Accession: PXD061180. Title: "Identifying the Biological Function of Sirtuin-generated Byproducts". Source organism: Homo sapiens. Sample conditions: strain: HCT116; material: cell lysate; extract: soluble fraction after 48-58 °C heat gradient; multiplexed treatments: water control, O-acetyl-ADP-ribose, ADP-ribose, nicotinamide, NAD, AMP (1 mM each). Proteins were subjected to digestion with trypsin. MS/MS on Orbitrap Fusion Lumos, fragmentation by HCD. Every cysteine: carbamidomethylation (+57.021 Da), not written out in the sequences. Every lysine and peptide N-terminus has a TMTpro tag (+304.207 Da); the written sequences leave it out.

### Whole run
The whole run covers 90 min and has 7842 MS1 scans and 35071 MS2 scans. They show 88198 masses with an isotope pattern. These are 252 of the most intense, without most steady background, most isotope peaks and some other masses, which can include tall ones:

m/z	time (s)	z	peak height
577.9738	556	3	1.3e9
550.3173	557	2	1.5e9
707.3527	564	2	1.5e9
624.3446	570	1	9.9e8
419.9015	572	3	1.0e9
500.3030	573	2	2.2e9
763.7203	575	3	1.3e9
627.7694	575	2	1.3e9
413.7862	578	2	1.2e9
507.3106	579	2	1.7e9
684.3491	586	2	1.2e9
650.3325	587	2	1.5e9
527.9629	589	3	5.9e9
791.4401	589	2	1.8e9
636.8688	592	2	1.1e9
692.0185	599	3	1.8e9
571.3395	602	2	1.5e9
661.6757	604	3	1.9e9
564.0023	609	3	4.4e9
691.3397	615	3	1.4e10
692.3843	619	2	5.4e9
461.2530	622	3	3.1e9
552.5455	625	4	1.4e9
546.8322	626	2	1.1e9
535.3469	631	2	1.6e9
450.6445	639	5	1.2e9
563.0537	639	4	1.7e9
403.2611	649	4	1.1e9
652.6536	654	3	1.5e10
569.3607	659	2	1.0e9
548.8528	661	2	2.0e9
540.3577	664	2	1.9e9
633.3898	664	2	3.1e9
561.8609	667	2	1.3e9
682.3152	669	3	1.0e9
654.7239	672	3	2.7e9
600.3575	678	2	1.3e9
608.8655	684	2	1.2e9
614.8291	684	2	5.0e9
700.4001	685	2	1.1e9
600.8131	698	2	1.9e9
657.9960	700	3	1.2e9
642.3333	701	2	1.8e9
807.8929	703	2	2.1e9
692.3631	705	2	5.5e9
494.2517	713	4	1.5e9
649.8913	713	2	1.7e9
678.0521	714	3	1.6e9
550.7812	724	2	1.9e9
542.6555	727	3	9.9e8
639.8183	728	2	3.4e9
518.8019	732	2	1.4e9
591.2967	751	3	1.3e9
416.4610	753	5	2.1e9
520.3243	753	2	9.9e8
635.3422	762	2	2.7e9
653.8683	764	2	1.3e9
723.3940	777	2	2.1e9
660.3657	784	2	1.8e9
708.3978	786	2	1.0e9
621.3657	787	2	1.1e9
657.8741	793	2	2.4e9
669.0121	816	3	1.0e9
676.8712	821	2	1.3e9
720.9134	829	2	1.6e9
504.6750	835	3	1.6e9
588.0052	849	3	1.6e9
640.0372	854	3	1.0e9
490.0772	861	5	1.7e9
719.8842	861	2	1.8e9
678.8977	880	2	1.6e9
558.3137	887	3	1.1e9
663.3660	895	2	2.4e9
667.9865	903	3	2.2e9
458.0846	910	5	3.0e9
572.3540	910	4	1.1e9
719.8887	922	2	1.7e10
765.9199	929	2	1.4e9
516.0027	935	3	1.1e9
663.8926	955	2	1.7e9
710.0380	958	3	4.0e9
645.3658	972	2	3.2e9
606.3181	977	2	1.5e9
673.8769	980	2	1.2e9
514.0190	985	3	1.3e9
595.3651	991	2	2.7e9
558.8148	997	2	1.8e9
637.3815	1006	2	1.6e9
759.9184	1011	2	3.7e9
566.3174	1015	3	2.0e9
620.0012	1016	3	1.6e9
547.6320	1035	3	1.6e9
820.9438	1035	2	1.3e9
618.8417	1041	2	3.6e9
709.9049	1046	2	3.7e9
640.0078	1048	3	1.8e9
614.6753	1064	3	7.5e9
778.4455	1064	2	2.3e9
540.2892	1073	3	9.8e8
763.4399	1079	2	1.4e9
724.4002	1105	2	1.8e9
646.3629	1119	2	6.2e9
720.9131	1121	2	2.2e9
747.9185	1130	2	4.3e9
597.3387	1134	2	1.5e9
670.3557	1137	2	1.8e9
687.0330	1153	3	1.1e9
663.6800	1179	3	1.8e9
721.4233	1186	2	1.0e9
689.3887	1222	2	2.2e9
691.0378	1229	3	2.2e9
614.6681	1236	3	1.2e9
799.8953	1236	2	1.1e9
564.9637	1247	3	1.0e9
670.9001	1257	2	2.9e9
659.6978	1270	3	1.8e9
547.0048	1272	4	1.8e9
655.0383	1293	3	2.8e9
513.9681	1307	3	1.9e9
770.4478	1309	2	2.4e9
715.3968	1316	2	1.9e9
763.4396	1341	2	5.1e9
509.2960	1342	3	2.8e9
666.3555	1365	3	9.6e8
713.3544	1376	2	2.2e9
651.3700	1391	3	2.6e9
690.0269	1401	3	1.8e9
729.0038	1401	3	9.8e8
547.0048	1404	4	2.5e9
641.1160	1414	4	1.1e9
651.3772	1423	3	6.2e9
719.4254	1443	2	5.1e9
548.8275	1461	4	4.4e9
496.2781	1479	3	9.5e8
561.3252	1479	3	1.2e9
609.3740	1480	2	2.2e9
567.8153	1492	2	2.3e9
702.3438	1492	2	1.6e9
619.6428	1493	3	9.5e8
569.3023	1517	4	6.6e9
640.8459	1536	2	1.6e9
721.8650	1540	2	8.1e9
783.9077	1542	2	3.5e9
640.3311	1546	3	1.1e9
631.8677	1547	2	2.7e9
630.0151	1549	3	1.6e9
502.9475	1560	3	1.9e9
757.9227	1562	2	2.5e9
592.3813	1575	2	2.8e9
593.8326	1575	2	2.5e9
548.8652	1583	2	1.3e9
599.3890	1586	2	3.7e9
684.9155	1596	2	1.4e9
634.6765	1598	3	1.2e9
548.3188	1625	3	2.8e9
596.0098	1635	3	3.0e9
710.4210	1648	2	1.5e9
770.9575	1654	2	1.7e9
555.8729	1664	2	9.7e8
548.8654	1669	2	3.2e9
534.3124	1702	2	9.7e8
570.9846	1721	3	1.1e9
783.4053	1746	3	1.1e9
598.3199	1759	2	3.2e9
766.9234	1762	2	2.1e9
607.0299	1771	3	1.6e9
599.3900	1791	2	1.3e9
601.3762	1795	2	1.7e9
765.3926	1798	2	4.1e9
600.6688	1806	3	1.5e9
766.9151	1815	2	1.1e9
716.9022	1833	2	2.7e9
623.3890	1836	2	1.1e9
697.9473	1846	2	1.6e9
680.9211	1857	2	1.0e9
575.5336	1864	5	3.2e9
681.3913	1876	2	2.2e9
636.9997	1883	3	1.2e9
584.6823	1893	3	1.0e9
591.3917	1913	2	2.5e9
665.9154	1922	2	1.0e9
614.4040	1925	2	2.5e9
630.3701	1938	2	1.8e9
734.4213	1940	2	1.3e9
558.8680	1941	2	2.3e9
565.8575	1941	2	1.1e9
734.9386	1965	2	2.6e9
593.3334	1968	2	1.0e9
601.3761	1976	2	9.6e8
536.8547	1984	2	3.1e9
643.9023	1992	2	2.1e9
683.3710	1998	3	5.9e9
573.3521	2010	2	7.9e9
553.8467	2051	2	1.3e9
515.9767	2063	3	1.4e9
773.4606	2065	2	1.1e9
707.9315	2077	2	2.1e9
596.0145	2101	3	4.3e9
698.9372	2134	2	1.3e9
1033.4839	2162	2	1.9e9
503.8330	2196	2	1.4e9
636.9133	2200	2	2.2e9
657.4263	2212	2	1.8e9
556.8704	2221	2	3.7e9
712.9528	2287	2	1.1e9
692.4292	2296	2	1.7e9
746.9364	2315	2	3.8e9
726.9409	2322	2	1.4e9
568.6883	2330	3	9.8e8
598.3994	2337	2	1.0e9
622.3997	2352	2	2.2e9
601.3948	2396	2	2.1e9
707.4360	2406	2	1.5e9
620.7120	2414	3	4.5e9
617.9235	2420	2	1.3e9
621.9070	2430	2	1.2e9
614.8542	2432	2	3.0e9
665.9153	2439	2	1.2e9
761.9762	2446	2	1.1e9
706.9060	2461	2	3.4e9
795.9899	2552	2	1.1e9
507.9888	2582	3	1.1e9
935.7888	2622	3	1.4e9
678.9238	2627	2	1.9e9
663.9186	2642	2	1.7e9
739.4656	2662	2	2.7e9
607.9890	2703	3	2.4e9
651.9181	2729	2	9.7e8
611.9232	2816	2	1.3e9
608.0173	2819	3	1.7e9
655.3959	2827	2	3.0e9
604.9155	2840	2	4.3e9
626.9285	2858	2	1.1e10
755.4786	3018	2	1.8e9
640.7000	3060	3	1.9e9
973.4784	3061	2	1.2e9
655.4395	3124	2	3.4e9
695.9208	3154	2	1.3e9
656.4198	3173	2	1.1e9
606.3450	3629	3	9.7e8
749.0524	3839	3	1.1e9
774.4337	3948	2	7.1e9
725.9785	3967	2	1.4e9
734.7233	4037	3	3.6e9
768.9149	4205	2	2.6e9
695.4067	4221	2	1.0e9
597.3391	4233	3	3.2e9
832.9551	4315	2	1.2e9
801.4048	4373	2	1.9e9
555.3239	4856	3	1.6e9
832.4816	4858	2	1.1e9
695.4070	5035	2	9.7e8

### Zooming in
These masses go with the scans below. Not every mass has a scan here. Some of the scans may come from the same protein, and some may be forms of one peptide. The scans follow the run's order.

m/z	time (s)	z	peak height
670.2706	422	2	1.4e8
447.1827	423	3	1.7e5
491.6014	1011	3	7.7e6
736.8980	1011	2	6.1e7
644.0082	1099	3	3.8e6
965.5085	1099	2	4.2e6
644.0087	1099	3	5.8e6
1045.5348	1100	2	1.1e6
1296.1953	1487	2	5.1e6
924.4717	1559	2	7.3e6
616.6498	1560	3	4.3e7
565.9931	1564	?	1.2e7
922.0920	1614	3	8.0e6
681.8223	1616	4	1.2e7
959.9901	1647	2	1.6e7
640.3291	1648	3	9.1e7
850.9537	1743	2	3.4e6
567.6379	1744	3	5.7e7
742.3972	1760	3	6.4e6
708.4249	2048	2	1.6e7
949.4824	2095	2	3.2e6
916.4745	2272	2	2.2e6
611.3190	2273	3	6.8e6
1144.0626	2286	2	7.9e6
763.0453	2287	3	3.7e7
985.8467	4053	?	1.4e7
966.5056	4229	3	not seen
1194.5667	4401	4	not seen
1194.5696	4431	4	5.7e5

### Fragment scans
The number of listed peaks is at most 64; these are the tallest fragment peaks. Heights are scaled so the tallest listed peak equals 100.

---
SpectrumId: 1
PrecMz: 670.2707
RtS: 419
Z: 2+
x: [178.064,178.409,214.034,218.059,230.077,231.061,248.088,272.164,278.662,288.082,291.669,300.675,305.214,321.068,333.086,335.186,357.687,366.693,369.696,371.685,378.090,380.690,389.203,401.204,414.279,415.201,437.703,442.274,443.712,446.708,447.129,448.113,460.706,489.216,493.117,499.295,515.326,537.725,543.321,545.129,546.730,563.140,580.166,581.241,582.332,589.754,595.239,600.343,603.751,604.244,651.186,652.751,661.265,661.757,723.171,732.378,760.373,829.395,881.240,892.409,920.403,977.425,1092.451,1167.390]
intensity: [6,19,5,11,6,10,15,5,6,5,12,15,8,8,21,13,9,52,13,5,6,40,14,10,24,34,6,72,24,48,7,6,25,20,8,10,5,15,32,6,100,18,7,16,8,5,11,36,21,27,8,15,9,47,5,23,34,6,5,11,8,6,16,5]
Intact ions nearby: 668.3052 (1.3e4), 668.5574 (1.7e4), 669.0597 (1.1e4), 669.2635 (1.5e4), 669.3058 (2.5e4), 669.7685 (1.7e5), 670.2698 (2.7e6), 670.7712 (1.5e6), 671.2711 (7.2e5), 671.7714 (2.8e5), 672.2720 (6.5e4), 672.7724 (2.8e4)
Best match: HTGCCGDND (0.99)
Protein: Inorganic pyrophosphatase (PPA1, Q15181)
Assignments: internal GC = 218.06, y(2)-H2O+ = 230.08, y(2)-NH3+ = 231.06, y(2)+ = 248.09, intact tag = 305.21, internal CC = 321.07, internal CGD = 333.09, b(4)-H2O++ = 371.69, internal GCC = 378.09, b(4)++ = 380.69, a(1)+ = 414.28, b(1)+ = 442.27, internal CGDN = 447.13, b(5)++ = 460.71, b(6)++ = 489.22, internal CCGD = 493.12, a(2)+ = 515.33, b(7)-H2O++ = 537.73, b(2)+ = 543.32, b(7)++ = 546.73, y(5)-NH3+ = 563.14, y(5)+ = 580.17, b(3)-H2O+ = 582.33, b(8)-NH3++ = 595.24, b(3)+ = 600.34, b(8)++ = 603.75, precursor-H2O++ = 661.27, precursor-NH3++ = 661.76, y(6)-NH3+ = 723.17, a(4)+ = 732.38, b(4)+ = 760.37, y(8)-NH3+ = 881.24, a(5)+ = 892.41, b(5)+ = 920.40, b(6)+ = 977.43, b(7)+ = 1092.45

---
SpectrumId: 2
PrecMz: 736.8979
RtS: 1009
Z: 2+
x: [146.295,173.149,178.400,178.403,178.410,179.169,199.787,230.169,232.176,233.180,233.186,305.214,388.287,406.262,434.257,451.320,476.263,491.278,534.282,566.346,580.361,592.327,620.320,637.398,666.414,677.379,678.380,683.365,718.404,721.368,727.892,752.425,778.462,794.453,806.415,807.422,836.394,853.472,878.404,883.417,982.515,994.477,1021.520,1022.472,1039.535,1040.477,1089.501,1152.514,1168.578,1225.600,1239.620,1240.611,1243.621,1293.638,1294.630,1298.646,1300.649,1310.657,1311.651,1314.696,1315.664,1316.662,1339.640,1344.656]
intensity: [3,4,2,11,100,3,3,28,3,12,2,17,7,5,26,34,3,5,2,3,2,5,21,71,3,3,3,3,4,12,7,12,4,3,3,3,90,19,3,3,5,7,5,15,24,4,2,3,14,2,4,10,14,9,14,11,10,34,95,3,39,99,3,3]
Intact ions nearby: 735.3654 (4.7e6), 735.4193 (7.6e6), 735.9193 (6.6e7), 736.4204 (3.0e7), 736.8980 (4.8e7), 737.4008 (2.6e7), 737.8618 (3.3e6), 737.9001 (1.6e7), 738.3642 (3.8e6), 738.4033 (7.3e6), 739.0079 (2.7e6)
Best match: EGETDWK (0.99)
Protein: Inorganic pyrophosphatase (PPA1, Q15181) (or a close relative)
Assignments: intact tag = 305.21, a(1)+ = 406.26, b(1)+ = 434.26, y(1)+ = 451.32, b(2)+ = 491.28, a(3)+ = 592.33, b(3)+ = 620.32, y(2)+ = 637.40, b(4)+ = 721.37, precursor-H2O++ = 727.89, y(3)+ = 752.43, b(5)+ = 836.39, y(4)+ = 853.47, y(5)+ = 982.52, a(6)+ = 994.48, y(6)-H2O+ = 1021.52, b(6)+ = 1022.47, y(6)+ = 1039.54

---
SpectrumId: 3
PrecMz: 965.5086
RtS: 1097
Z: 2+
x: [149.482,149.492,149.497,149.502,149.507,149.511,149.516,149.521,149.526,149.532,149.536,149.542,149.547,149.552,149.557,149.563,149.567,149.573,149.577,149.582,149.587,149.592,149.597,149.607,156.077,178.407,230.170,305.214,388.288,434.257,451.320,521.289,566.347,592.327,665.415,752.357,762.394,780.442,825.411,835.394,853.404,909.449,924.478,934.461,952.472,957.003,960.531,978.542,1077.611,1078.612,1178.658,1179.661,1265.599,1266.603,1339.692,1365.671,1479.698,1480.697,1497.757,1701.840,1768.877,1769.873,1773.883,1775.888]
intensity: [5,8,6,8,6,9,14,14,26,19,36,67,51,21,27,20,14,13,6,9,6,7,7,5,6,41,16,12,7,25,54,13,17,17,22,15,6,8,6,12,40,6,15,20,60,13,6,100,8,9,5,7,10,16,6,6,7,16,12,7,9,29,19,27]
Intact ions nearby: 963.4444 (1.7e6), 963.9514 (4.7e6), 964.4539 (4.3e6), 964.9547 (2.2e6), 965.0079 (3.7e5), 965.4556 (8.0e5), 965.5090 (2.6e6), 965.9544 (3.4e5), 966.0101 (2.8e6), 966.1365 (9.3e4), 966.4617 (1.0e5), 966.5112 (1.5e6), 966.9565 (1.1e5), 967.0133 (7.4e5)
Best match: ESACTVPTDVDK (0.99)
Protein: Inorganic pyrophosphatase (PPA1, Q15181)
Assignments: intact tag = 305.21, b(1)+ = 434.26, y(1)+ = 451.32, b(2)+ = 521.29, y(2)+ = 566.35, b(3)+ = 592.33, y(3)+ = 665.42, b(4)+ = 752.36, y(4)+ = 780.44, a(5)+ = 825.41, b(5)-H2O+ = 835.39, b(5)+ = 853.40, a(6)+ = 924.48, b(6)-H2O+ = 934.46, b(6)+ = 952.47, precursor-NH3++ = 957.00, y(6)-H2O+ = 960.53, y(6)+ = 978.54, y(7)+ = 1077.61, y(7)+ iso1 = 1078.61, y(8)+ = 1178.66, y(8)+ iso1 = 1179.66, b(9)+ = 1265.60, b(11)+ = 1479.70

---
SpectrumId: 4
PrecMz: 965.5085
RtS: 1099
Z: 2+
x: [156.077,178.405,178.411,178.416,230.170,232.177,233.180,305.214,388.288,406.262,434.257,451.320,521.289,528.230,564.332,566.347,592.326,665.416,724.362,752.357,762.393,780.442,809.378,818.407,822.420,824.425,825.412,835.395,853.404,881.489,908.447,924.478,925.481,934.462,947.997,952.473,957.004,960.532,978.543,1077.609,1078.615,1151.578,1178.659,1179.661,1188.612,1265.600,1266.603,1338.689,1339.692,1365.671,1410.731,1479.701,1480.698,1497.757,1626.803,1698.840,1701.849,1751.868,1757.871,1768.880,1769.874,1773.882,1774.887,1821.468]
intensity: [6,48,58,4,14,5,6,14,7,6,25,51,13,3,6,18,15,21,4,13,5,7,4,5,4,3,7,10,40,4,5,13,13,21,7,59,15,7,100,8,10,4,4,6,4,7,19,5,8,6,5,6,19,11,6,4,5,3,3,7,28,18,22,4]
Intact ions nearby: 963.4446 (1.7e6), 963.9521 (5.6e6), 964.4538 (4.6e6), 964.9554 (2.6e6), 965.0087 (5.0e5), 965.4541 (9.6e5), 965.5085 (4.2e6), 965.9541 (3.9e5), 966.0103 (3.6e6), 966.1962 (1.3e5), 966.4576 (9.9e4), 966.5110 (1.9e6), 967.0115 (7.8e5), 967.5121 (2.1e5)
Same precursor as scan 3 and at about the same time. Shared peaks include scan 3's b(11)+, y(1)+, y(2)+, y(3)+, y(4)+, y(6)+, y(7)+ and y(8)+.
Best match: ESACTVPTDVDK (0.99)
Protein: Inorganic pyrophosphatase (PPA1, Q15181)
Assignments: intact tag = 305.21, a(1)+ = 406.26, b(1)+ = 434.26, y(1)+ = 451.32, b(2)+ = 521.29, internal PTDVD = 528.23, a(3)+ = 564.33, y(2)+ = 566.35, b(3)+ = 592.33, y(3)+ = 665.42, a(4)+ = 724.36, b(4)+ = 752.36, y(4)+ = 780.44, a(5)+ = 825.41, b(5)-H2O+ = 835.40, b(5)+ = 853.40, y(5)+ = 881.49, a(6)+ = 924.48, a(6)+ iso1 = 925.48, b(6)-H2O+ = 934.46, b(6)+ = 952.47, y(6)-H2O+ = 960.53, y(6)+ = 978.54, y(7)+ = 1077.61, y(7)+ iso1 = 1078.62, y(8)+ = 1178.66, b(9)+ = 1265.60, y(9)+ = 1338.69, y(9)+ iso1 = 1339.69, b(11)+ = 1479.70

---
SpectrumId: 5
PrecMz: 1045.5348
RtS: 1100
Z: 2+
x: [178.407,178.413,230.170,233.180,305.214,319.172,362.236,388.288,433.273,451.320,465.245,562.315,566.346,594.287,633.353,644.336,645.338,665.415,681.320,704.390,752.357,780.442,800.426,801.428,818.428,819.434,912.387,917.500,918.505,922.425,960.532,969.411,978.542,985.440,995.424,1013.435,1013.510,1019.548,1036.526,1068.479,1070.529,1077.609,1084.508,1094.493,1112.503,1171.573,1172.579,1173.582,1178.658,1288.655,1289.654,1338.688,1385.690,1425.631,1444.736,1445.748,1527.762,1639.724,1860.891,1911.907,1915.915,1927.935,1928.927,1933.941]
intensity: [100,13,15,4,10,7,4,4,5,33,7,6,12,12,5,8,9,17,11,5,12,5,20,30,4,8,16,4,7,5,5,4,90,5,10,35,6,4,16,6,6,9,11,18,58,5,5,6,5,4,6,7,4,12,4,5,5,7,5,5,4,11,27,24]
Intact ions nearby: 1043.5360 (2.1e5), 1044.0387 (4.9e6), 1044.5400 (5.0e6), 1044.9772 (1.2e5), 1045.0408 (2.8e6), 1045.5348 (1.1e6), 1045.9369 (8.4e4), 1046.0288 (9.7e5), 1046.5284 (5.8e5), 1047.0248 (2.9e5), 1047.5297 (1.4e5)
Against scan 3, the neutral mass is about 160.05 Da heavier. The peaks in common include that scan's y(1)+, y(2)+, y(3)+, y(4)+, y(6)+, y(7)+ and y(8)+. Shifted by that mass: that scan's b(5)+ to 1013.44 (b(6)+ here), b(6)+ to 1112.50 (b(7)+ here), b(9)+ to 1425.63 (b(10)+ here), b(11)+ to 1639.72 (b(12)+ here).
Best match: CESACTVPTDVDK (0.90)
Protein: Inorganic pyrophosphatase (PPA1, Q15181)
Assignments: intact tag = 305.21, y(1)+ = 451.32, b(1)+ = 465.25, y(2)+ = 566.35, b(2)+ = 594.29, y(3)+ = 665.42, b(3)+ = 681.32, b(4)+ = 752.36, y(4)+ = 780.44, b(5)+ = 912.39, y(6)-H2O+ = 960.53, y(6)+ = 978.54, a(6)+ = 985.44, b(6)-H2O+ = 995.42, b(6)+ = 1013.44, precursor-H2O++ = 1036.53, y(7)+ = 1077.61, a(7)+ = 1084.51, b(7)-H2O+ = 1094.49, b(7)+ = 1112.50, y(8)+ = 1178.66, y(9)+ = 1338.69, b(10)+ = 1425.63, b(12)+ = 1639.72

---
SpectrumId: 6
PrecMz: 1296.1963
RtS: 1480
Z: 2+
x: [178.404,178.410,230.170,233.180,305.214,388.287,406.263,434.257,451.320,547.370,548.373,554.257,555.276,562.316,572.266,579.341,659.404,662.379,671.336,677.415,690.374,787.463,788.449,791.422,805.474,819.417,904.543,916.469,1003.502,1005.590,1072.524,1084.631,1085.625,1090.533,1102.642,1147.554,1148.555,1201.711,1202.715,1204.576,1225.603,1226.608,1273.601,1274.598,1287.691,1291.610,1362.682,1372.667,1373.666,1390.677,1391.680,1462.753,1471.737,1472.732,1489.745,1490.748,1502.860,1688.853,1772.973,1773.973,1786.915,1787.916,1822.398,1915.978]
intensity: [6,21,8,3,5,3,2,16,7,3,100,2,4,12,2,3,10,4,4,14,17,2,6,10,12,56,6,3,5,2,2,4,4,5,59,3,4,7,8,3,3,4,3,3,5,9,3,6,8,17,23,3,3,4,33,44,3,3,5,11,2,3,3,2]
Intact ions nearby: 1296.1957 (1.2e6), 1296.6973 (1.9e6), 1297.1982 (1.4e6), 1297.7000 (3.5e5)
Best match: EQQEPSSGGSVVPTVQEPK (0.99)
Protein: Protein disulfide-isomerase TMX3 (TMX3, Q96JJ7)
Assignments: intact tag = 305.21, a(1)+ = 406.26, b(1)+ = 434.26, y(1)+ = 451.32, y(2)+ = 548.37, internal PTVQE = 555.28, b(2)+ = 562.32, y(3)-H2O+ = 659.40, a(3)+ = 662.38, y(3)+ = 677.42, b(3)+ = 690.37, y(4)-H2O+ = 787.46, y(4)-NH3+ = 788.45, a(4)+ = 791.42, y(4)+ = 805.47, b(4)+ = 819.42, y(5)+ = 904.54, b(5)+ = 916.47, b(6)+ = 1003.50, y(6)+ = 1005.59, b(7)-H2O+ = 1072.52, y(7)-H2O+ = 1084.63, y(7)-NH3+ = 1085.63, b(7)+ = 1090.53, y(7)+ = 1102.64, b(8)+ = 1147.55, b(8)+ iso1 = 1148.56, y(8)+ = 1201.71, y(8)+ iso1 = 1202.72, b(9)+ = 1204.58, b(10)-H2O+ = 1273.60, b(10)-H2O+ iso1 = 1274.60, precursor-NH3++ = 1287.69, b(10)+ = 1291.61, a(11)+ = 1362.68, b(11)-H2O+ = 1372.67, b(11)-H2O+ iso1 = 1373.67, b(11)+ = 1390.68, b(11)+ iso1 = 1391.68, b(12)-H2O+ = 1471.74, b(12)-H2O+ iso1 = 1472.73, b(12)+ = 1489.75, b(12)+ iso1 = 1490.75, y(15)+ = 1772.97, y(15)+ iso1 = 1773.97, b(15)+ = 1786.92, b(15)+ iso1 = 1787.92

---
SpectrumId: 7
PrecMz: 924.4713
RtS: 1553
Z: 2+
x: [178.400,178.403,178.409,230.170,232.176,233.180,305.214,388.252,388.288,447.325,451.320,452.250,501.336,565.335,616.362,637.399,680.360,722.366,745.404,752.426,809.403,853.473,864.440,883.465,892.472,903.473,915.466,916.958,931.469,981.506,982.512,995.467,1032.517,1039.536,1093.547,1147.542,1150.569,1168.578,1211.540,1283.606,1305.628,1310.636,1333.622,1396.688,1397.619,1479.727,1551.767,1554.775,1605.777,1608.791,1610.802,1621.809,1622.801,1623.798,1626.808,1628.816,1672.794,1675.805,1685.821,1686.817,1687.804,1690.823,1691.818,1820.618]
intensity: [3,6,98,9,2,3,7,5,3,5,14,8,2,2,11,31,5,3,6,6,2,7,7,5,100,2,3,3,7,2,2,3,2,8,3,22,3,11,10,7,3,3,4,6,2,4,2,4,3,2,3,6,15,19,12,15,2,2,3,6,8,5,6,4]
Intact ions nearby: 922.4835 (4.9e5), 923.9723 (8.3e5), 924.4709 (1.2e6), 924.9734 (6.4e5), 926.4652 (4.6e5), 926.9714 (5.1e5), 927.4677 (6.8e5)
Against scan 2, the neutral mass is about 375.15 Da heavier. Recurring here: scan 2's y(1)+, y(2)+, y(3)+, y(4)+, y(5)+ and y(6)+. Moved by the same mass: scan 2's b(1)+ to 809.40 (b(4)+ here), b(3)+ to 995.47 (b(6)+ here), b(5)+ to 1211.54 (b(8)+ here), b(6)+ to 1397.62 (b(9)+ here).
Best match: M[Oxidation]IDEGETDWK (0.99)
Protein: Inorganic pyrophosphatase (PPA1, Q15181)
Assignments: intact tag = 305.21, y(1)+ = 451.32, b(1)+ = 452.25, b(2)-CH4SO+ = 501.34, b(2)+ = 565.34, b(3)-CH4SO+ = 616.36, y(2)+ = 637.40, b(3)+ = 680.36, b(4)-CH4SO+ = 745.40, y(3)+ = 752.43, b(4)+ = 809.40, y(4)+ = 853.47, precursor-CH4SO++ = 892.47, precursor-H2O++ = 915.47, b(6)-CH4SO+ = 931.47, y(5)+ = 982.51, b(6)+ = 995.47, b(7)-CH4SO+ = 1032.52, y(6)+ = 1039.54, b(8)-CH4SO+ = 1147.54, y(7)-H2O+ = 1150.57, y(7)+ = 1168.58, b(8)+ = 1211.54, y(8)+ = 1283.61, b(9)-CH4SO+ = 1333.62, y(9)+ = 1396.69, b(9)+ = 1397.62

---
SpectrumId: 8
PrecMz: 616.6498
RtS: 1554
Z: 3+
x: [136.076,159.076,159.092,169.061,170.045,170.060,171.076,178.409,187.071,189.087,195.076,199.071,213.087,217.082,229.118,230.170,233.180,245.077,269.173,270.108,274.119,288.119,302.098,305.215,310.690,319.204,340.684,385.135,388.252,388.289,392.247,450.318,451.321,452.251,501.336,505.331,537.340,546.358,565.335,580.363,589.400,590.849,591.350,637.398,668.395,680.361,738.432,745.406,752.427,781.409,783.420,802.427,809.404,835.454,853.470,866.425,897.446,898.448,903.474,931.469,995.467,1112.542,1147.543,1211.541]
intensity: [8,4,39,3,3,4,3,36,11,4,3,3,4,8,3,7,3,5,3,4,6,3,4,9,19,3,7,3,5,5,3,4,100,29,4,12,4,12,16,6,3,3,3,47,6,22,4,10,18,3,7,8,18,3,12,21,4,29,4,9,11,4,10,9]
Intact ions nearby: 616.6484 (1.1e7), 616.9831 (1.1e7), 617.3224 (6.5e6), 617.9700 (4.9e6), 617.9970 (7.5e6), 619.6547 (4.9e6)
Same neutral mass as scan 7, at another charge and at about the same time. Recurring here: scan 7's b(3)+, b(4)+, b(6)+, b(8)+, y(1)+, y(2)+, y(3)+ and y(4)+.
Best match: M[Oxidation]IDEGETDWK (0.99)
Protein: Inorganic pyrophosphatase (PPA1, Q15181)
Assignments: internal EG-CO = 159.08, imm W = 159.09, internal EG-H2O = 169.06, internal EG = 187.07, internal TD-CO = 189.09, internal TD-H2O = 199.07, internal TD = 217.08, internal ID = 229.12, internal DE = 245.08, internal GET-H2O = 270.11, internal GET = 288.12, internal DEG = 302.10, intact tag = 305.22, y(2)-NH3++ = 310.69, y(2)++ = 319.20, y(1)+ = 451.32, b(1)+ = 452.25, b(2)-CH4SO+ = 501.34, a(2)+ = 537.34, b(2)+ = 565.34, y(2)+ = 637.40, b(3)+ = 680.36, b(4)-CH4SO+ = 745.41, y(3)+ = 752.43, a(4)+ = 781.41, b(5)-CH4SO+ = 802.43, b(4)+ = 809.40, y(4)+ = 853.47, b(5)+ = 866.43, b(6)-CH4SO+ = 931.47, b(6)+ = 995.47, b(8)-CH4SO+ = 1147.54, b(8)+ = 1211.54

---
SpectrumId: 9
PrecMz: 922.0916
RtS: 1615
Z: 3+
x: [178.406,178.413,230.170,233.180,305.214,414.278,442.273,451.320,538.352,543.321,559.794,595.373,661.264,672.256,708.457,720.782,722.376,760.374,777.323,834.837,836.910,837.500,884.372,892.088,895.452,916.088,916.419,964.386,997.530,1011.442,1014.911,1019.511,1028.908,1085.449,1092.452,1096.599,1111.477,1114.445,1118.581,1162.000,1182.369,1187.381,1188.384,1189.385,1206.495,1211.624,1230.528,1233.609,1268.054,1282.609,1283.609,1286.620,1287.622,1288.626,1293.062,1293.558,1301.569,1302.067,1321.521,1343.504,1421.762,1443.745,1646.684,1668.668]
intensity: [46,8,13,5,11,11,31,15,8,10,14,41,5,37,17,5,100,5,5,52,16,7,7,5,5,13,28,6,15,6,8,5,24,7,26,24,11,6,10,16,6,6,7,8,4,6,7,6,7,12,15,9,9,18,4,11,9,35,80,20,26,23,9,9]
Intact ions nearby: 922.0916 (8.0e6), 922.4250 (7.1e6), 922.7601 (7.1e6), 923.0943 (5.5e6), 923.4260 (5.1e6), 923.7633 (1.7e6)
Best match: unknown

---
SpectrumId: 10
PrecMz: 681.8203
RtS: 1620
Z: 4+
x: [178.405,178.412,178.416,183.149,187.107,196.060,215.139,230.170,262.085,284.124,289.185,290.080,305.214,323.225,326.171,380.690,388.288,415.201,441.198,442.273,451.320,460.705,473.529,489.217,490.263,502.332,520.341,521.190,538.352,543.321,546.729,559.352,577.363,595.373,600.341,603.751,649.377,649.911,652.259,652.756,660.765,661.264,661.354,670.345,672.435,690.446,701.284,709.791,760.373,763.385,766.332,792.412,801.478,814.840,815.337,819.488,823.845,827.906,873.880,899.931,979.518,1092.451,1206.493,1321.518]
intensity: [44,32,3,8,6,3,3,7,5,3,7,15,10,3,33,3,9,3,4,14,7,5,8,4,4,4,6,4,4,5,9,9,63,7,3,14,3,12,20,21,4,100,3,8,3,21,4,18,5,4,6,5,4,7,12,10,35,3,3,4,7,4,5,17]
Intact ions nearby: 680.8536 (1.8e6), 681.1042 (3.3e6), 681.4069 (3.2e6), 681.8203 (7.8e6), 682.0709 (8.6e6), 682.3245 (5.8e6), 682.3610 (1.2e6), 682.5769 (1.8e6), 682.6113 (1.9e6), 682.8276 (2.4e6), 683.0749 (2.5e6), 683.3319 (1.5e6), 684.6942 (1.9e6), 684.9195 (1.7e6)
Best match: none found

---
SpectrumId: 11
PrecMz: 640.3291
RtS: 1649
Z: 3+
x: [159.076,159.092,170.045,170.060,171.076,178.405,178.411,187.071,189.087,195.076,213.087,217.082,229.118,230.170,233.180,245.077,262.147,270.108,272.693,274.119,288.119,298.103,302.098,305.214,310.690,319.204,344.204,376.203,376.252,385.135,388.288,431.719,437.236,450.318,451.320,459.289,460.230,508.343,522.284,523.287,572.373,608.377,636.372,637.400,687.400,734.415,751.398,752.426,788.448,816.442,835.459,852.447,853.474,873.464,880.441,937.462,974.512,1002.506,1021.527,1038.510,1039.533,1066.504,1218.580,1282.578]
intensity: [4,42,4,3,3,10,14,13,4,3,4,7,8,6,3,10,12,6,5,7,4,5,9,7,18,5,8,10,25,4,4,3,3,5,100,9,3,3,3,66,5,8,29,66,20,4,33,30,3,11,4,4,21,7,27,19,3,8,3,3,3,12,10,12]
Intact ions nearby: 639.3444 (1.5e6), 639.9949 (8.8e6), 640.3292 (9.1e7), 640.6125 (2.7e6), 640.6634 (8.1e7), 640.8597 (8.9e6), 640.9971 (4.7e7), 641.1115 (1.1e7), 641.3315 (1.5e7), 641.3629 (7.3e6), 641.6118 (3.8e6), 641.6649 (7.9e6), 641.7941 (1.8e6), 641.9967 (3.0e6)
Against scan 7, this peptide measures about 71.04 Da heavier. Recurring here: that scan's y(1)+, y(2)+, y(3)+, y(4)+ and y(6)+. Shifted by that mass: that scan's b(1)+ to 523.29 (b(2)+ here), b(2)+ to 636.37 (b(3)+ here), b(3)+ to 751.40 (b(4)+ here), b(4)+ to 880.44 (b(5)+ here), b(6)+ to 1066.50 (b(7)+ here).
Best match: AM[Oxidation]IDEGETDWK (0.99)
Protein: Inorganic pyrophosphatase (PPA1, Q15181)
Assignments: internal EG-CO = 159.08, imm W = 159.09, internal EG = 187.07, internal TD-CO = 189.09, internal TD = 217.08, internal ID = 229.12, internal DE = 245.08, internal GET-H2O = 270.11, internal GET = 288.12, internal DEG = 302.10, intact tag = 305.21, y(2)-NH3++ = 310.69, y(2)++ = 319.20, b(1)+ = 376.25, y(1)+ = 451.32, b(2)-CH4SO+ = 459.29, b(2)+ = 523.29, b(3)-CH4SO+ = 572.37, a(3)+ = 608.38, b(3)+ = 636.37, y(2)+ = 637.40, b(4)-CH4SO+ = 687.40, y(3)-H2O+ = 734.42, b(4)+ = 751.40, y(3)+ = 752.43, b(5)-CH4SO+ = 816.44, y(4)-H2O+ = 835.46, a(5)+ = 852.45, y(4)+ = 853.47, b(6)-CH4SO+ = 873.46, b(5)+ = 880.44, b(6)+ = 937.46, b(7)-CH4SO+ = 1002.51, y(6)-H2O+ = 1021.53, a(7)+ = 1038.51, y(6)+ = 1039.53, b(7)+ = 1066.50, b(9)-CH4SO+ = 1218.58, b(9)+ = 1282.58

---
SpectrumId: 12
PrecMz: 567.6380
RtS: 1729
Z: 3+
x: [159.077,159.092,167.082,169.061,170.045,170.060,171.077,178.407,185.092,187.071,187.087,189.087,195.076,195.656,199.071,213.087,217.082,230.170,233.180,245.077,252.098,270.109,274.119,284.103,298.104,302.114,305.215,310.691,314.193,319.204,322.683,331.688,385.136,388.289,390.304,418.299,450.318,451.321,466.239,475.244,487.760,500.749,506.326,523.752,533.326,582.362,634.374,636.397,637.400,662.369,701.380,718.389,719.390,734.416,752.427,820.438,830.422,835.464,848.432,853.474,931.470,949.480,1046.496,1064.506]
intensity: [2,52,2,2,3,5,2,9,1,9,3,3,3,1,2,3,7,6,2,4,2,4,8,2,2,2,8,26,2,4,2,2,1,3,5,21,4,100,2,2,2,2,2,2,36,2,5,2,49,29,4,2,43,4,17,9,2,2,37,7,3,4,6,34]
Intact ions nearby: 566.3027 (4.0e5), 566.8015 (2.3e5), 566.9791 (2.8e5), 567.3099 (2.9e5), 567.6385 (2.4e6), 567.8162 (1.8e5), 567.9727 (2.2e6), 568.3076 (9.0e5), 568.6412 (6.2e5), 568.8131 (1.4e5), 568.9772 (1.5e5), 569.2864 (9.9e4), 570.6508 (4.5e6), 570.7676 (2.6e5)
Relative to scan 2, the neutral mass is about 228.11 Da heavier. Shared peaks include scan 2's y(1)+, y(2)+, y(3)+ and y(4)+. Moved by the same mass: scan 2's b(1)+ to 662.37 (b(3)+ here), b(2)+ to 719.39 (b(4)+ here), b(3)+ to 848.43 (b(5)+ here), b(4)+ to 949.48 (b(6)+ here), b(5)+ to 1064.51 (b(7)+ here).
Best match: IDEGETDWK (0.99)
Protein: Inorganic pyrophosphatase (PPA1, Q15181) (or a close relative)
Assignments: internal EG-CO = 159.08, imm W = 159.09, internal EG-H2O = 169.06, internal EG = 187.07, internal TD-CO = 189.09, internal TD-H2O = 199.07, internal TD = 217.08, internal DE = 245.08, internal DW-CO = 274.12, internal DW = 302.11, intact tag = 305.22, y(2)-NH3++ = 310.69, y(2)++ = 319.20, a(1)+ = 390.30, b(1)+ = 418.30, y(1)+ = 451.32, b(2)+ = 533.33, a(3)+ = 634.37, y(2)+ = 637.40, b(3)+ = 662.37, b(4)-H2O+ = 701.38, b(4)+ = 719.39, y(3)-H2O+ = 734.42, y(3)+ = 752.43, a(5)+ = 820.44, b(5)-H2O+ = 830.42, y(4)-H2O+ = 835.46, b(5)+ = 848.43, y(4)+ = 853.47, b(6)-H2O+ = 931.47, b(6)+ = 949.48, b(7)-H2O+ = 1046.50, b(7)+ = 1064.51

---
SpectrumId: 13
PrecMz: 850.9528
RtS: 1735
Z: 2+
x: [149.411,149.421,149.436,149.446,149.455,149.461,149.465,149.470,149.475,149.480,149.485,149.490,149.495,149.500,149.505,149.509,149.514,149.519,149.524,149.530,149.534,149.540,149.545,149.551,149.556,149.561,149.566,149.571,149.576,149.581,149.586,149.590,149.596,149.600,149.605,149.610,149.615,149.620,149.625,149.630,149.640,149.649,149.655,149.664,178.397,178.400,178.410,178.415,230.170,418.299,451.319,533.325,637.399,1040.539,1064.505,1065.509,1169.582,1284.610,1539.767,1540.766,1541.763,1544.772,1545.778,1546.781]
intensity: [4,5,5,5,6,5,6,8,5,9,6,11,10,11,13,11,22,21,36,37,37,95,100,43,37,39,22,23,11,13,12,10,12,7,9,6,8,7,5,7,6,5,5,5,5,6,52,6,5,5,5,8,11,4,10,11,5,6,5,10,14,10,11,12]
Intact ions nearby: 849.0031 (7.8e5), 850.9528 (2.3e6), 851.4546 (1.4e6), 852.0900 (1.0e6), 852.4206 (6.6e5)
Best match: IDEGETDWK (0.30)
Protein: Inorganic pyrophosphatase (PPA1, Q15181) (or a close relative), if the peptide is right
Assignments: b(1)+ = 418.30, y(1)+ = 451.32, b(2)+ = 533.33, y(2)+ = 637.40, b(7)+ = 1064.51, b(7)+ iso1 = 1065.51

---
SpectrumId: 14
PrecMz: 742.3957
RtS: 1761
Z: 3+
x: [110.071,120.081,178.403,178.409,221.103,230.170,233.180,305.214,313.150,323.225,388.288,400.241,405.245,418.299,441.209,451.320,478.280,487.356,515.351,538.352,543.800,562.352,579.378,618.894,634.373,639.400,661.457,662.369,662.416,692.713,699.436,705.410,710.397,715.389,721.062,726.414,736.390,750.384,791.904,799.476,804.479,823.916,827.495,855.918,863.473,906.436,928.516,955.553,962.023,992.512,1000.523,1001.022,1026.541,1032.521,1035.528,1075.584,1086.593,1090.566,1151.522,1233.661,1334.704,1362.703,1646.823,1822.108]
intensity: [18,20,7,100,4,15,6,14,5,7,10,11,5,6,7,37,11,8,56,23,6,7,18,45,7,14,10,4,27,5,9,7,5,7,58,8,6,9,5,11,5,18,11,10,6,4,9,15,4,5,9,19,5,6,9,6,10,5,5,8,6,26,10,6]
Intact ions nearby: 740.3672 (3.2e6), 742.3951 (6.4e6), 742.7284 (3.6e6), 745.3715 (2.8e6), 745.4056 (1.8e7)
Best match: PLPSQQMFEHM[Oxidation]QK (0.99)
Protein: Protein disulfide-isomerase TMX3 (TMX3, Q96JJ7)
Assignments: imm H = 110.07, imm F = 120.08, intact tag = 305.21, internal PSQ = 313.15, internal PSQQ = 441.21, y(1)+ = 451.32, a(2)+ = 487.36, b(2)+ = 515.35, y(2)-NH3+ = 562.35, y(2)+ = 579.38, y(3)-CH4SO+ = 662.42, b(4)+ = 699.44, precursor-CH4SO+++ = 721.06, y(3)+ = 726.41, precursor-H2O+++ = 736.39, b(10)++ = 750.38, y(4)-CH4SO+ = 799.48, y(11)-CH4SO++ = 823.92, b(5)+ = 827.50, y(11)++ = 855.92, y(4)+ = 863.47, y(5)-CH4SO+ = 928.52, b(6)+ = 955.55, y(5)+ = 992.51, y(6)-CH4SO+ = 1075.58, b(7)+ = 1086.59, b(8)+ = 1233.66, a(9)+ = 1334.70, b(9)+ = 1362.70, y(11)-CH4SO+ = 1646.82

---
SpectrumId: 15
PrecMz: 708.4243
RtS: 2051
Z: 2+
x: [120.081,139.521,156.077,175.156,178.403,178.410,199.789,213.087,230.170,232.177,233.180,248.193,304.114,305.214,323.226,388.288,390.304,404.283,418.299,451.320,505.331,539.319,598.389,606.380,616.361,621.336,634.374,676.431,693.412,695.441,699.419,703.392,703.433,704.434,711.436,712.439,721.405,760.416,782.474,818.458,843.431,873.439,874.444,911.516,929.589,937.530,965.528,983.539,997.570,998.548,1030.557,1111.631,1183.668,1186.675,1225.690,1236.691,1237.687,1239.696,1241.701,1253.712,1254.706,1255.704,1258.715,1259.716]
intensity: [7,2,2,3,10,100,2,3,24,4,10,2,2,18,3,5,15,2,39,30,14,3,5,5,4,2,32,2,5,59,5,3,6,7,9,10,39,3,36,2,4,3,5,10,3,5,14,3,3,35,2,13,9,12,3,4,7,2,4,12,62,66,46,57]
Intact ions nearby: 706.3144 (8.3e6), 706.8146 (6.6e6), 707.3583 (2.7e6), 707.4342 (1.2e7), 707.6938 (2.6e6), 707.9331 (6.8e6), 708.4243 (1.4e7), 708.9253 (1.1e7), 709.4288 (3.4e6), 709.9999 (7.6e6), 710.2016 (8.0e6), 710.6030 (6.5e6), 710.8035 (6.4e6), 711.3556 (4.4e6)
Best match: LSESPFK (0.99)
Protein: Inorganic pyrophosphatase (PPA1, Q15181)
Assignments: imm F = 120.08, internal SES = 304.11, intact tag = 305.21, a(1)+ = 390.30, b(1)+ = 418.30, y(1)+ = 451.32, b(2)+ = 505.33, y(2)+ = 598.39, a(3)+ = 606.38, b(3)-H2O+ = 616.36, b(3)+ = 634.37, a(4)+ = 693.41, y(3)+ = 695.44, precursor-H2O++ = 699.42, b(4)-H2O+ = 703.39, b(4)+ = 721.41, y(4)+ = 782.47, b(5)+ = 818.46, y(5)+ = 911.52, a(6)+ = 937.53, b(6)+ = 965.53, y(6)+ = 998.55

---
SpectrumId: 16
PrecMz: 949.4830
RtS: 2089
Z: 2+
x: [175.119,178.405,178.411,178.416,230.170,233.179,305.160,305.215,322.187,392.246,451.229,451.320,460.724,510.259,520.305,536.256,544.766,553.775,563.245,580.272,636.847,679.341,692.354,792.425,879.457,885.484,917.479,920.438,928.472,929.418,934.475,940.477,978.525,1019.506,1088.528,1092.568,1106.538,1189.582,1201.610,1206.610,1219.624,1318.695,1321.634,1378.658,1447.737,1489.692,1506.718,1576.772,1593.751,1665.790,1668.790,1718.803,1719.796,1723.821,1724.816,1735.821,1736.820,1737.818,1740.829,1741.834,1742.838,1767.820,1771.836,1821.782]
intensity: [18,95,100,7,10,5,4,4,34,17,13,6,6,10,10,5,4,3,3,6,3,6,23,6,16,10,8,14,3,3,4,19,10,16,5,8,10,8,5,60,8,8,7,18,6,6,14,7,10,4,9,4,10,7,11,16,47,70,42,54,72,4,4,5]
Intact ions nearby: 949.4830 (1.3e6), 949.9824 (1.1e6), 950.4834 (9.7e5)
Best match: SQGDNNVSLVEEFR (0.99)
Protein: Ubiquitin carboxyl-terminal hydrolase 3 (USP3, Q9Y6I4)
Assignments: y(1)+ = 175.12, y(2)-NH3+ = 305.16, intact tag = 305.22, y(2)+ = 322.19, b(1)+ = 392.25, y(3)+ = 451.23, b(2)+ = 520.31, y(4)-NH3+ = 563.25, y(4)+ = 580.27, y(5)+ = 679.34, b(4)+ = 692.35, y(6)+ = 792.43, y(7)+ = 879.46, b(6)+ = 920.44, precursor-H2O++ = 940.48, y(8)+ = 978.53, b(7)+ = 1019.51, b(8)-H2O+ = 1088.53, y(9)+ = 1092.57, b(8)+ = 1106.54, y(10)-NH3+ = 1189.58, b(9)-H2O+ = 1201.61, y(10)+ = 1206.61, b(9)+ = 1219.62, b(10)+ = 1318.70, y(11)+ = 1321.63, y(12)+ = 1378.66, b(11)+ = 1447.74, y(13)-NH3+ = 1489.69, y(13)+ = 1506.72, b(12)+ = 1576.77

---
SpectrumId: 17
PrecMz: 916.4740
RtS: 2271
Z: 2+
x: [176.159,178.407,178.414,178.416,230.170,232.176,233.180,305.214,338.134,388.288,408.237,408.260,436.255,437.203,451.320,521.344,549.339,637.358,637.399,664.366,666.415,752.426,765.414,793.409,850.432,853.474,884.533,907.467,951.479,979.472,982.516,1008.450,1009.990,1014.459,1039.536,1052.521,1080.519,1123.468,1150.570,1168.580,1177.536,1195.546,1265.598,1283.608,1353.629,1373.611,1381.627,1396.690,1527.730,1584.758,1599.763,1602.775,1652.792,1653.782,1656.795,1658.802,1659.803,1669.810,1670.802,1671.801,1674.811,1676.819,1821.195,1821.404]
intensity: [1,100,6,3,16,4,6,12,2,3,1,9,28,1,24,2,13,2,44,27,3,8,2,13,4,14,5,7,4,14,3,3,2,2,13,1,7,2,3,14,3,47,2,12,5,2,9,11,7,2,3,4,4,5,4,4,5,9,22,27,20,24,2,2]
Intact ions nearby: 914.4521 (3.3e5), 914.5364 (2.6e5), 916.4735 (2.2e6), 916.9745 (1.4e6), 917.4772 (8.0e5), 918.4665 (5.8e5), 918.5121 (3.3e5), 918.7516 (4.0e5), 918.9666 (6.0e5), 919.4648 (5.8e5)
Against scan 8, the neutral mass is about 15.99 Da lighter. The peaks in common include that scan's y(1)+, y(2)+, y(3)+ and y(4)+. Shifted by that mass: that scan's b(1)+ to 436.26, b(2)+ to 549.34, b(3)+ to 664.37, b(4)+ to 793.41, b(5)+ to 850.43.
Best match: MIDEGETDWK (0.99)
Protein: Inorganic pyrophosphatase (PPA1, Q15181)
Assignments: intact tag = 305.21, a(1)+ = 408.26, b(1)+ = 436.26, y(1)+ = 451.32, a(2)+ = 521.34, b(2)+ = 549.34, y(2)+ = 637.40, b(3)+ = 664.37, y(3)+ = 752.43, a(4)+ = 765.41, b(4)+ = 793.41, b(5)+ = 850.43, y(4)+ = 853.47, precursor-H2O++ = 907.47, a(6)+ = 951.48, b(6)+ = 979.47, y(5)+ = 982.52, y(6)+ = 1039.54, a(7)+ = 1052.52, b(7)+ = 1080.52, y(7)-H2O+ = 1150.57, y(7)+ = 1168.58, b(8)-H2O+ = 1177.54, b(8)+ = 1195.55, y(8)-H2O+ = 1265.60, y(8)+ = 1283.61, a(9)+ = 1353.63, b(9)+ = 1381.63, y(9)+ = 1396.69

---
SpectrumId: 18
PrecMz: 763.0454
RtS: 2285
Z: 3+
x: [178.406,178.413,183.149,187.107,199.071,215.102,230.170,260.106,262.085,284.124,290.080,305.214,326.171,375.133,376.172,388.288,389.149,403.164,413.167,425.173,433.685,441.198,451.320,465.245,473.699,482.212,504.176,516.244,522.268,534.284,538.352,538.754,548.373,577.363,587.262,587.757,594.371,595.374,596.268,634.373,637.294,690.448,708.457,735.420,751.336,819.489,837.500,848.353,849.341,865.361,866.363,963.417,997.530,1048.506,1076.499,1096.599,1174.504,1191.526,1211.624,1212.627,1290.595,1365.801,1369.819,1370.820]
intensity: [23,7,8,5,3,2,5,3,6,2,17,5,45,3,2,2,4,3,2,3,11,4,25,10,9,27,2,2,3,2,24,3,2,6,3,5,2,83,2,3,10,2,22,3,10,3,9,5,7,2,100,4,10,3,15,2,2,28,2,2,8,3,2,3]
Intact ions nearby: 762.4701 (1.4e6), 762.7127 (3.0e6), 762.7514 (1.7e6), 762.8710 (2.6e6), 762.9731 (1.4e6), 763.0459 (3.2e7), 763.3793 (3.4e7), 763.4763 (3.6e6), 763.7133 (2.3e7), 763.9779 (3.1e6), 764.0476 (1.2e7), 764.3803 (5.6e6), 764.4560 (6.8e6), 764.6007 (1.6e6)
Best match: CGDNDPIDVCEIGSK (0.99)
Protein: Inorganic pyrophosphatase (PPA1, Q15181)
Assignments: internal DV-CO = 187.11, internal DV = 215.10, internal VC = 260.11, internal CE-CO = 262.09, internal CE = 290.08, intact tag = 305.21, internal DPI = 326.17, internal DVC = 375.13, internal VCE = 389.15, internal CEI = 403.16, internal DPID = 441.20, y(1)+ = 451.32, b(1)+ = 465.25, internal DVCE = 504.18, b(2)+ = 522.27, y(2)+ = 538.35, y(3)-H2O+ = 577.36, y(3)+ = 595.37, b(3)+ = 637.29, y(4)-H2O+ = 690.45, y(4)+ = 708.46, b(4)+ = 751.34, y(5)-H2O+ = 819.49, y(5)+ = 837.50, b(5)-H2O+ = 848.35, b(5)-NH3+ = 849.34, b(5)+ = 866.36, b(6)+ = 963.42, y(6)+ = 997.53, a(7)+ = 1048.51, b(7)+ = 1076.50, y(7)+ = 1096.60, b(8)-NH3+ = 1174.50, b(8)+ = 1191.53, y(8)+ = 1211.62, y(8)+ iso1 = 1212.63, b(9)+ = 1290.60

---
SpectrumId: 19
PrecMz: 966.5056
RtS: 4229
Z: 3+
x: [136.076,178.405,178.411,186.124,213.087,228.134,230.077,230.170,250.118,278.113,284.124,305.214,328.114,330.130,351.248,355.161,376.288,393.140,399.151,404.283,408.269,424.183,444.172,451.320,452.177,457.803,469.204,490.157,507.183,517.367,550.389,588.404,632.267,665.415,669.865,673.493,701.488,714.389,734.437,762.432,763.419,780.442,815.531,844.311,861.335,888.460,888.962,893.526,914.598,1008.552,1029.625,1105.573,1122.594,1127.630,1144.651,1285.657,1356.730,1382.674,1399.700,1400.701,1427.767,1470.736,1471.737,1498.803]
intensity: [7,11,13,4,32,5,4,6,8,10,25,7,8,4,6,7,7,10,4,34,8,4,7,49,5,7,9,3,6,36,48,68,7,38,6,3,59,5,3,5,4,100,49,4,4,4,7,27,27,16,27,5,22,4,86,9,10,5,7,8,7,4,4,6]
Best match: VIAINVDDPDAANYNDIN[Deamidated]DVK (0.99)
Protein: Inorganic pyrophosphatase (PPA1, Q15181)
Assignments: imm Y = 136.08, internal DP = 213.09, internal IN = 228.13, internal ND = 230.08, internal NY-CO = 250.12, internal NY = 278.11, internal PDA = 284.12, intact tag = 305.21, internal DDP = 328.11, internal VDD = 330.13, internal PDAA = 355.16, a(1)+ = 376.29, internal YND = 393.14, internal DPDA = 399.15, b(1)+ = 404.28, internal NVDD = 444.17, y(1)+ = 451.32, internal PDAAN = 469.20, internal NYND = 507.18, b(2)+ = 517.37, y(2)+ = 550.39, b(3)+ = 588.40, internal PDAANY = 632.27, y(3)+ = 665.42, a(4)+ = 673.49, b(4)+ = 701.49, y(4)-H2O+ = 762.43, y(4)-NH3+ = 763.42, y(4)+ = 780.44, b(5)+ = 815.53, y(5)+ = 893.53, b(6)+ = 914.60, y(6)+ = 1008.55, b(7)+ = 1029.63, y(7)-NH3+ = 1105.57, y(7)+ = 1122.59, b(8)-NH3+ = 1127.63, b(8)+ = 1144.65, y(8)+ = 1285.66, b(10)+ = 1356.73, y(9)-NH3+ = 1382.67, y(9)+ = 1399.70, y(9)+ iso1 = 1400.70, b(11)+ = 1427.77, y(10)+ = 1470.74, y(10)+ iso1 = 1471.74, b(12)+ = 1498.80

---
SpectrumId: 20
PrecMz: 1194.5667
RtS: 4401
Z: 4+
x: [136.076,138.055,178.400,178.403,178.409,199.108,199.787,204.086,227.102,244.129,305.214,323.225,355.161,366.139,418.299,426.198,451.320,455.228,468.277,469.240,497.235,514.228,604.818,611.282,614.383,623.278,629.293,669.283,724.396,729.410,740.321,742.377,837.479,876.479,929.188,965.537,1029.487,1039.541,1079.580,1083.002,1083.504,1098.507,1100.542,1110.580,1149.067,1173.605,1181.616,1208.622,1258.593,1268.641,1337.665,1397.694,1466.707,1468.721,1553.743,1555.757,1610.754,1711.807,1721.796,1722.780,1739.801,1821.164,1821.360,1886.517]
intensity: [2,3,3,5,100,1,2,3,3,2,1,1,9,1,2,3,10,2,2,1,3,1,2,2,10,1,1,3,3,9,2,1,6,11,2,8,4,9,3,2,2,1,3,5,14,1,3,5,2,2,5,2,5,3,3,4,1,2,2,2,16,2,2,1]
Best match: YQQLQNEEESGEPEQAAGDAPPPYSSISAESAAYFDYK (0.99)
Protein: NEDD4 family-interacting protein 1 (NDFIP1, Q9BT67)
Assignments: imm Y = 136.08, internal EP-CO = 199.11, internal EP = 227.10, intact tag = 305.21, internal PEQ = 355.16, internal PEQA = 426.20, y(1)+ = 451.32, internal PPPY = 455.23, b(1)+ = 468.28, internal PEQAA = 497.24, y(2)+ = 614.38, internal PPPYSS = 629.29, b(3)+ = 724.40, y(3)+ = 729.41, b(4)+ = 837.48, y(4)+ = 876.48, b(5)+ = 965.54, y(5)+ = 1039.54, b(6)+ = 1079.58, y(17)++ = 1100.54, y(6)+ = 1110.58, y(18)++ = 1149.07, y(7)+ = 1181.62, b(7)+ = 1208.62, y(8)+ = 1268.64, b(8)+ = 1337.67, y(9)+ = 1397.69, b(9)+ = 1466.71, y(10)+ = 1468.72, b(10)+ = 1553.74, y(11)+ = 1555.76, b(11)+ = 1610.75, a(12)+ = 1711.81, b(12)-H2O+ = 1721.80, b(12)-NH3+ = 1722.78, b(12)+ = 1739.80

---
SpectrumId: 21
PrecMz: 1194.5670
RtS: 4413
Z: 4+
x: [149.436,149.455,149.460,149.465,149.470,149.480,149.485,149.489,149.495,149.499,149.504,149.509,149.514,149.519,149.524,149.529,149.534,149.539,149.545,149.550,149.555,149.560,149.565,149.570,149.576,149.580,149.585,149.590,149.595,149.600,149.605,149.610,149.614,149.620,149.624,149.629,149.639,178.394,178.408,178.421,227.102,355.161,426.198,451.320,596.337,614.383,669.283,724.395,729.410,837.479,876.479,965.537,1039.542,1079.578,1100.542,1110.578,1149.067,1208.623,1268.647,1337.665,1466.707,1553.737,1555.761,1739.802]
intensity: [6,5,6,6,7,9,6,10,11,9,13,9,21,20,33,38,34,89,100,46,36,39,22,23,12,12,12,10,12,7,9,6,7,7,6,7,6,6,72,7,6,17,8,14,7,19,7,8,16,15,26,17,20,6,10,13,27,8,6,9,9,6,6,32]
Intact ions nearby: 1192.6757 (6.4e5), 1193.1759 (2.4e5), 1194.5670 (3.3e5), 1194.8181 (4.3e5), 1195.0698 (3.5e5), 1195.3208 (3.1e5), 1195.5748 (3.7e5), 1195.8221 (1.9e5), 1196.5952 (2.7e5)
The same precursor as scan 20 and at about the same time. Shared peaks include scan 20's y(3)+, y(4)+, y(5)+, y(6)+, y(8)+, y(11)+, y(17)++ and y(18)++.
Best match: YQQLQNEEESGEPEQAAGDAPPPYSSISAESAAYFDYK (0.99)
Protein: NEDD4 family-interacting protein 1 (NDFIP1, Q9BT67)
Assignments: internal PEQ = 355.16, internal PEQA = 426.20, y(1)+ = 451.32, b(2)+ = 596.34, y(2)+ = 614.38, b(3)+ = 724.40, y(3)+ = 729.41, b(4)+ = 837.48, y(4)+ = 876.48, b(5)+ = 965.54, y(5)+ = 1039.54, b(6)+ = 1079.58, y(17)++ = 1100.54, y(6)+ = 1110.58, y(18)++ = 1149.07, b(7)+ = 1208.62, y(8)+ = 1268.65, b(8)+ = 1337.67, b(9)+ = 1466.71, b(10)+ = 1553.74, y(11)+ = 1555.76, b(12)+ = 1739.80

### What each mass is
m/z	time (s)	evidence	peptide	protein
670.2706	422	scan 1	HTGCCGDND	PPA1
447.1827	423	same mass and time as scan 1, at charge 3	HTGCCGDND	PPA1
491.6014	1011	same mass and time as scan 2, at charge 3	EGETDWK	PPA1 (or a close relative)
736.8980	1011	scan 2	EGETDWK	PPA1 (or a close relative)
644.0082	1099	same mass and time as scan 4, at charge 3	ESACTVPTDVDK	PPA1
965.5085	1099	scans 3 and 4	ESACTVPTDVDK	PPA1
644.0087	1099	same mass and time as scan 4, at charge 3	ESACTVPTDVDK	PPA1
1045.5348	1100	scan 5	CESACTVPTDVDK	PPA1
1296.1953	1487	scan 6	EQQEPSSGGSVVPTVQEPK	TMX3
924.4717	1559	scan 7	M[Oxidation]IDEGETDWK	PPA1
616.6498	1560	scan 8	M[Oxidation]IDEGETDWK	PPA1
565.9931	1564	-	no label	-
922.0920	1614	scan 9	no label	-
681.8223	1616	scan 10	no label	-
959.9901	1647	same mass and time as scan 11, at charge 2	AM[Oxidation]IDEGETDWK	PPA1
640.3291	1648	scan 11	AM[Oxidation]IDEGETDWK	PPA1
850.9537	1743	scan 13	IDEGETDWK (only a guess)	PPA1 (or a close relative), if the peptide is right
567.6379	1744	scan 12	IDEGETDWK	PPA1 (or a close relative)
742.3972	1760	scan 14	PLPSQQMFEHM[Oxidation]QK	TMX3
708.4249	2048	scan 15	LSESPFK	PPA1
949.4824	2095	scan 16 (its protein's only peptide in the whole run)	SQGDNNVSLVEEFR	USP3 (rests on one peptide)
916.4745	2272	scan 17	MIDEGETDWK	PPA1
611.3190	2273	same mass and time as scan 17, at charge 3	MIDEGETDWK	PPA1
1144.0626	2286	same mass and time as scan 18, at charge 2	CGDNDPIDVCEIGSK	PPA1
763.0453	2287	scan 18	CGDNDPIDVCEIGSK	PPA1
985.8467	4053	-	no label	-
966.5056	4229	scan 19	VIAINVDDPDAANYNDIN[Deamidated]DVK	PPA1
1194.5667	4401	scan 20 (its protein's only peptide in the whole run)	YQQLQNEEESGEPEQAAGDAPPPYSSISAESAAYFDYK	NDFIP1 (rests on one peptide)
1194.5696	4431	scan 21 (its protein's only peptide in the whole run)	YQQLQNEEESGEPEQAAGDAPPPYSSISAESAAYFDYK	NDFIP1 (rests on one peptide)

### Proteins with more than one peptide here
- Scans 1, 2, 3, 4, 5, 7, 8, 11, 12, 15, 17, 18 and 19: 10 peptides of Inorganic pyrophosphatase (PPA1, Q15181). These scans cover residues 110-128, 145-176, 247-253 and 270-282 of its 289 residues. 2 of the peptides could also come from a close relative. Scan 13 may belong here too.
- Scans 6 and 14: 2 peptides of Protein disulfide-isomerase TMX3 (TMX3, Q96JJ7). These scans cover residues 136-148 and 428-446 of its 454 residues.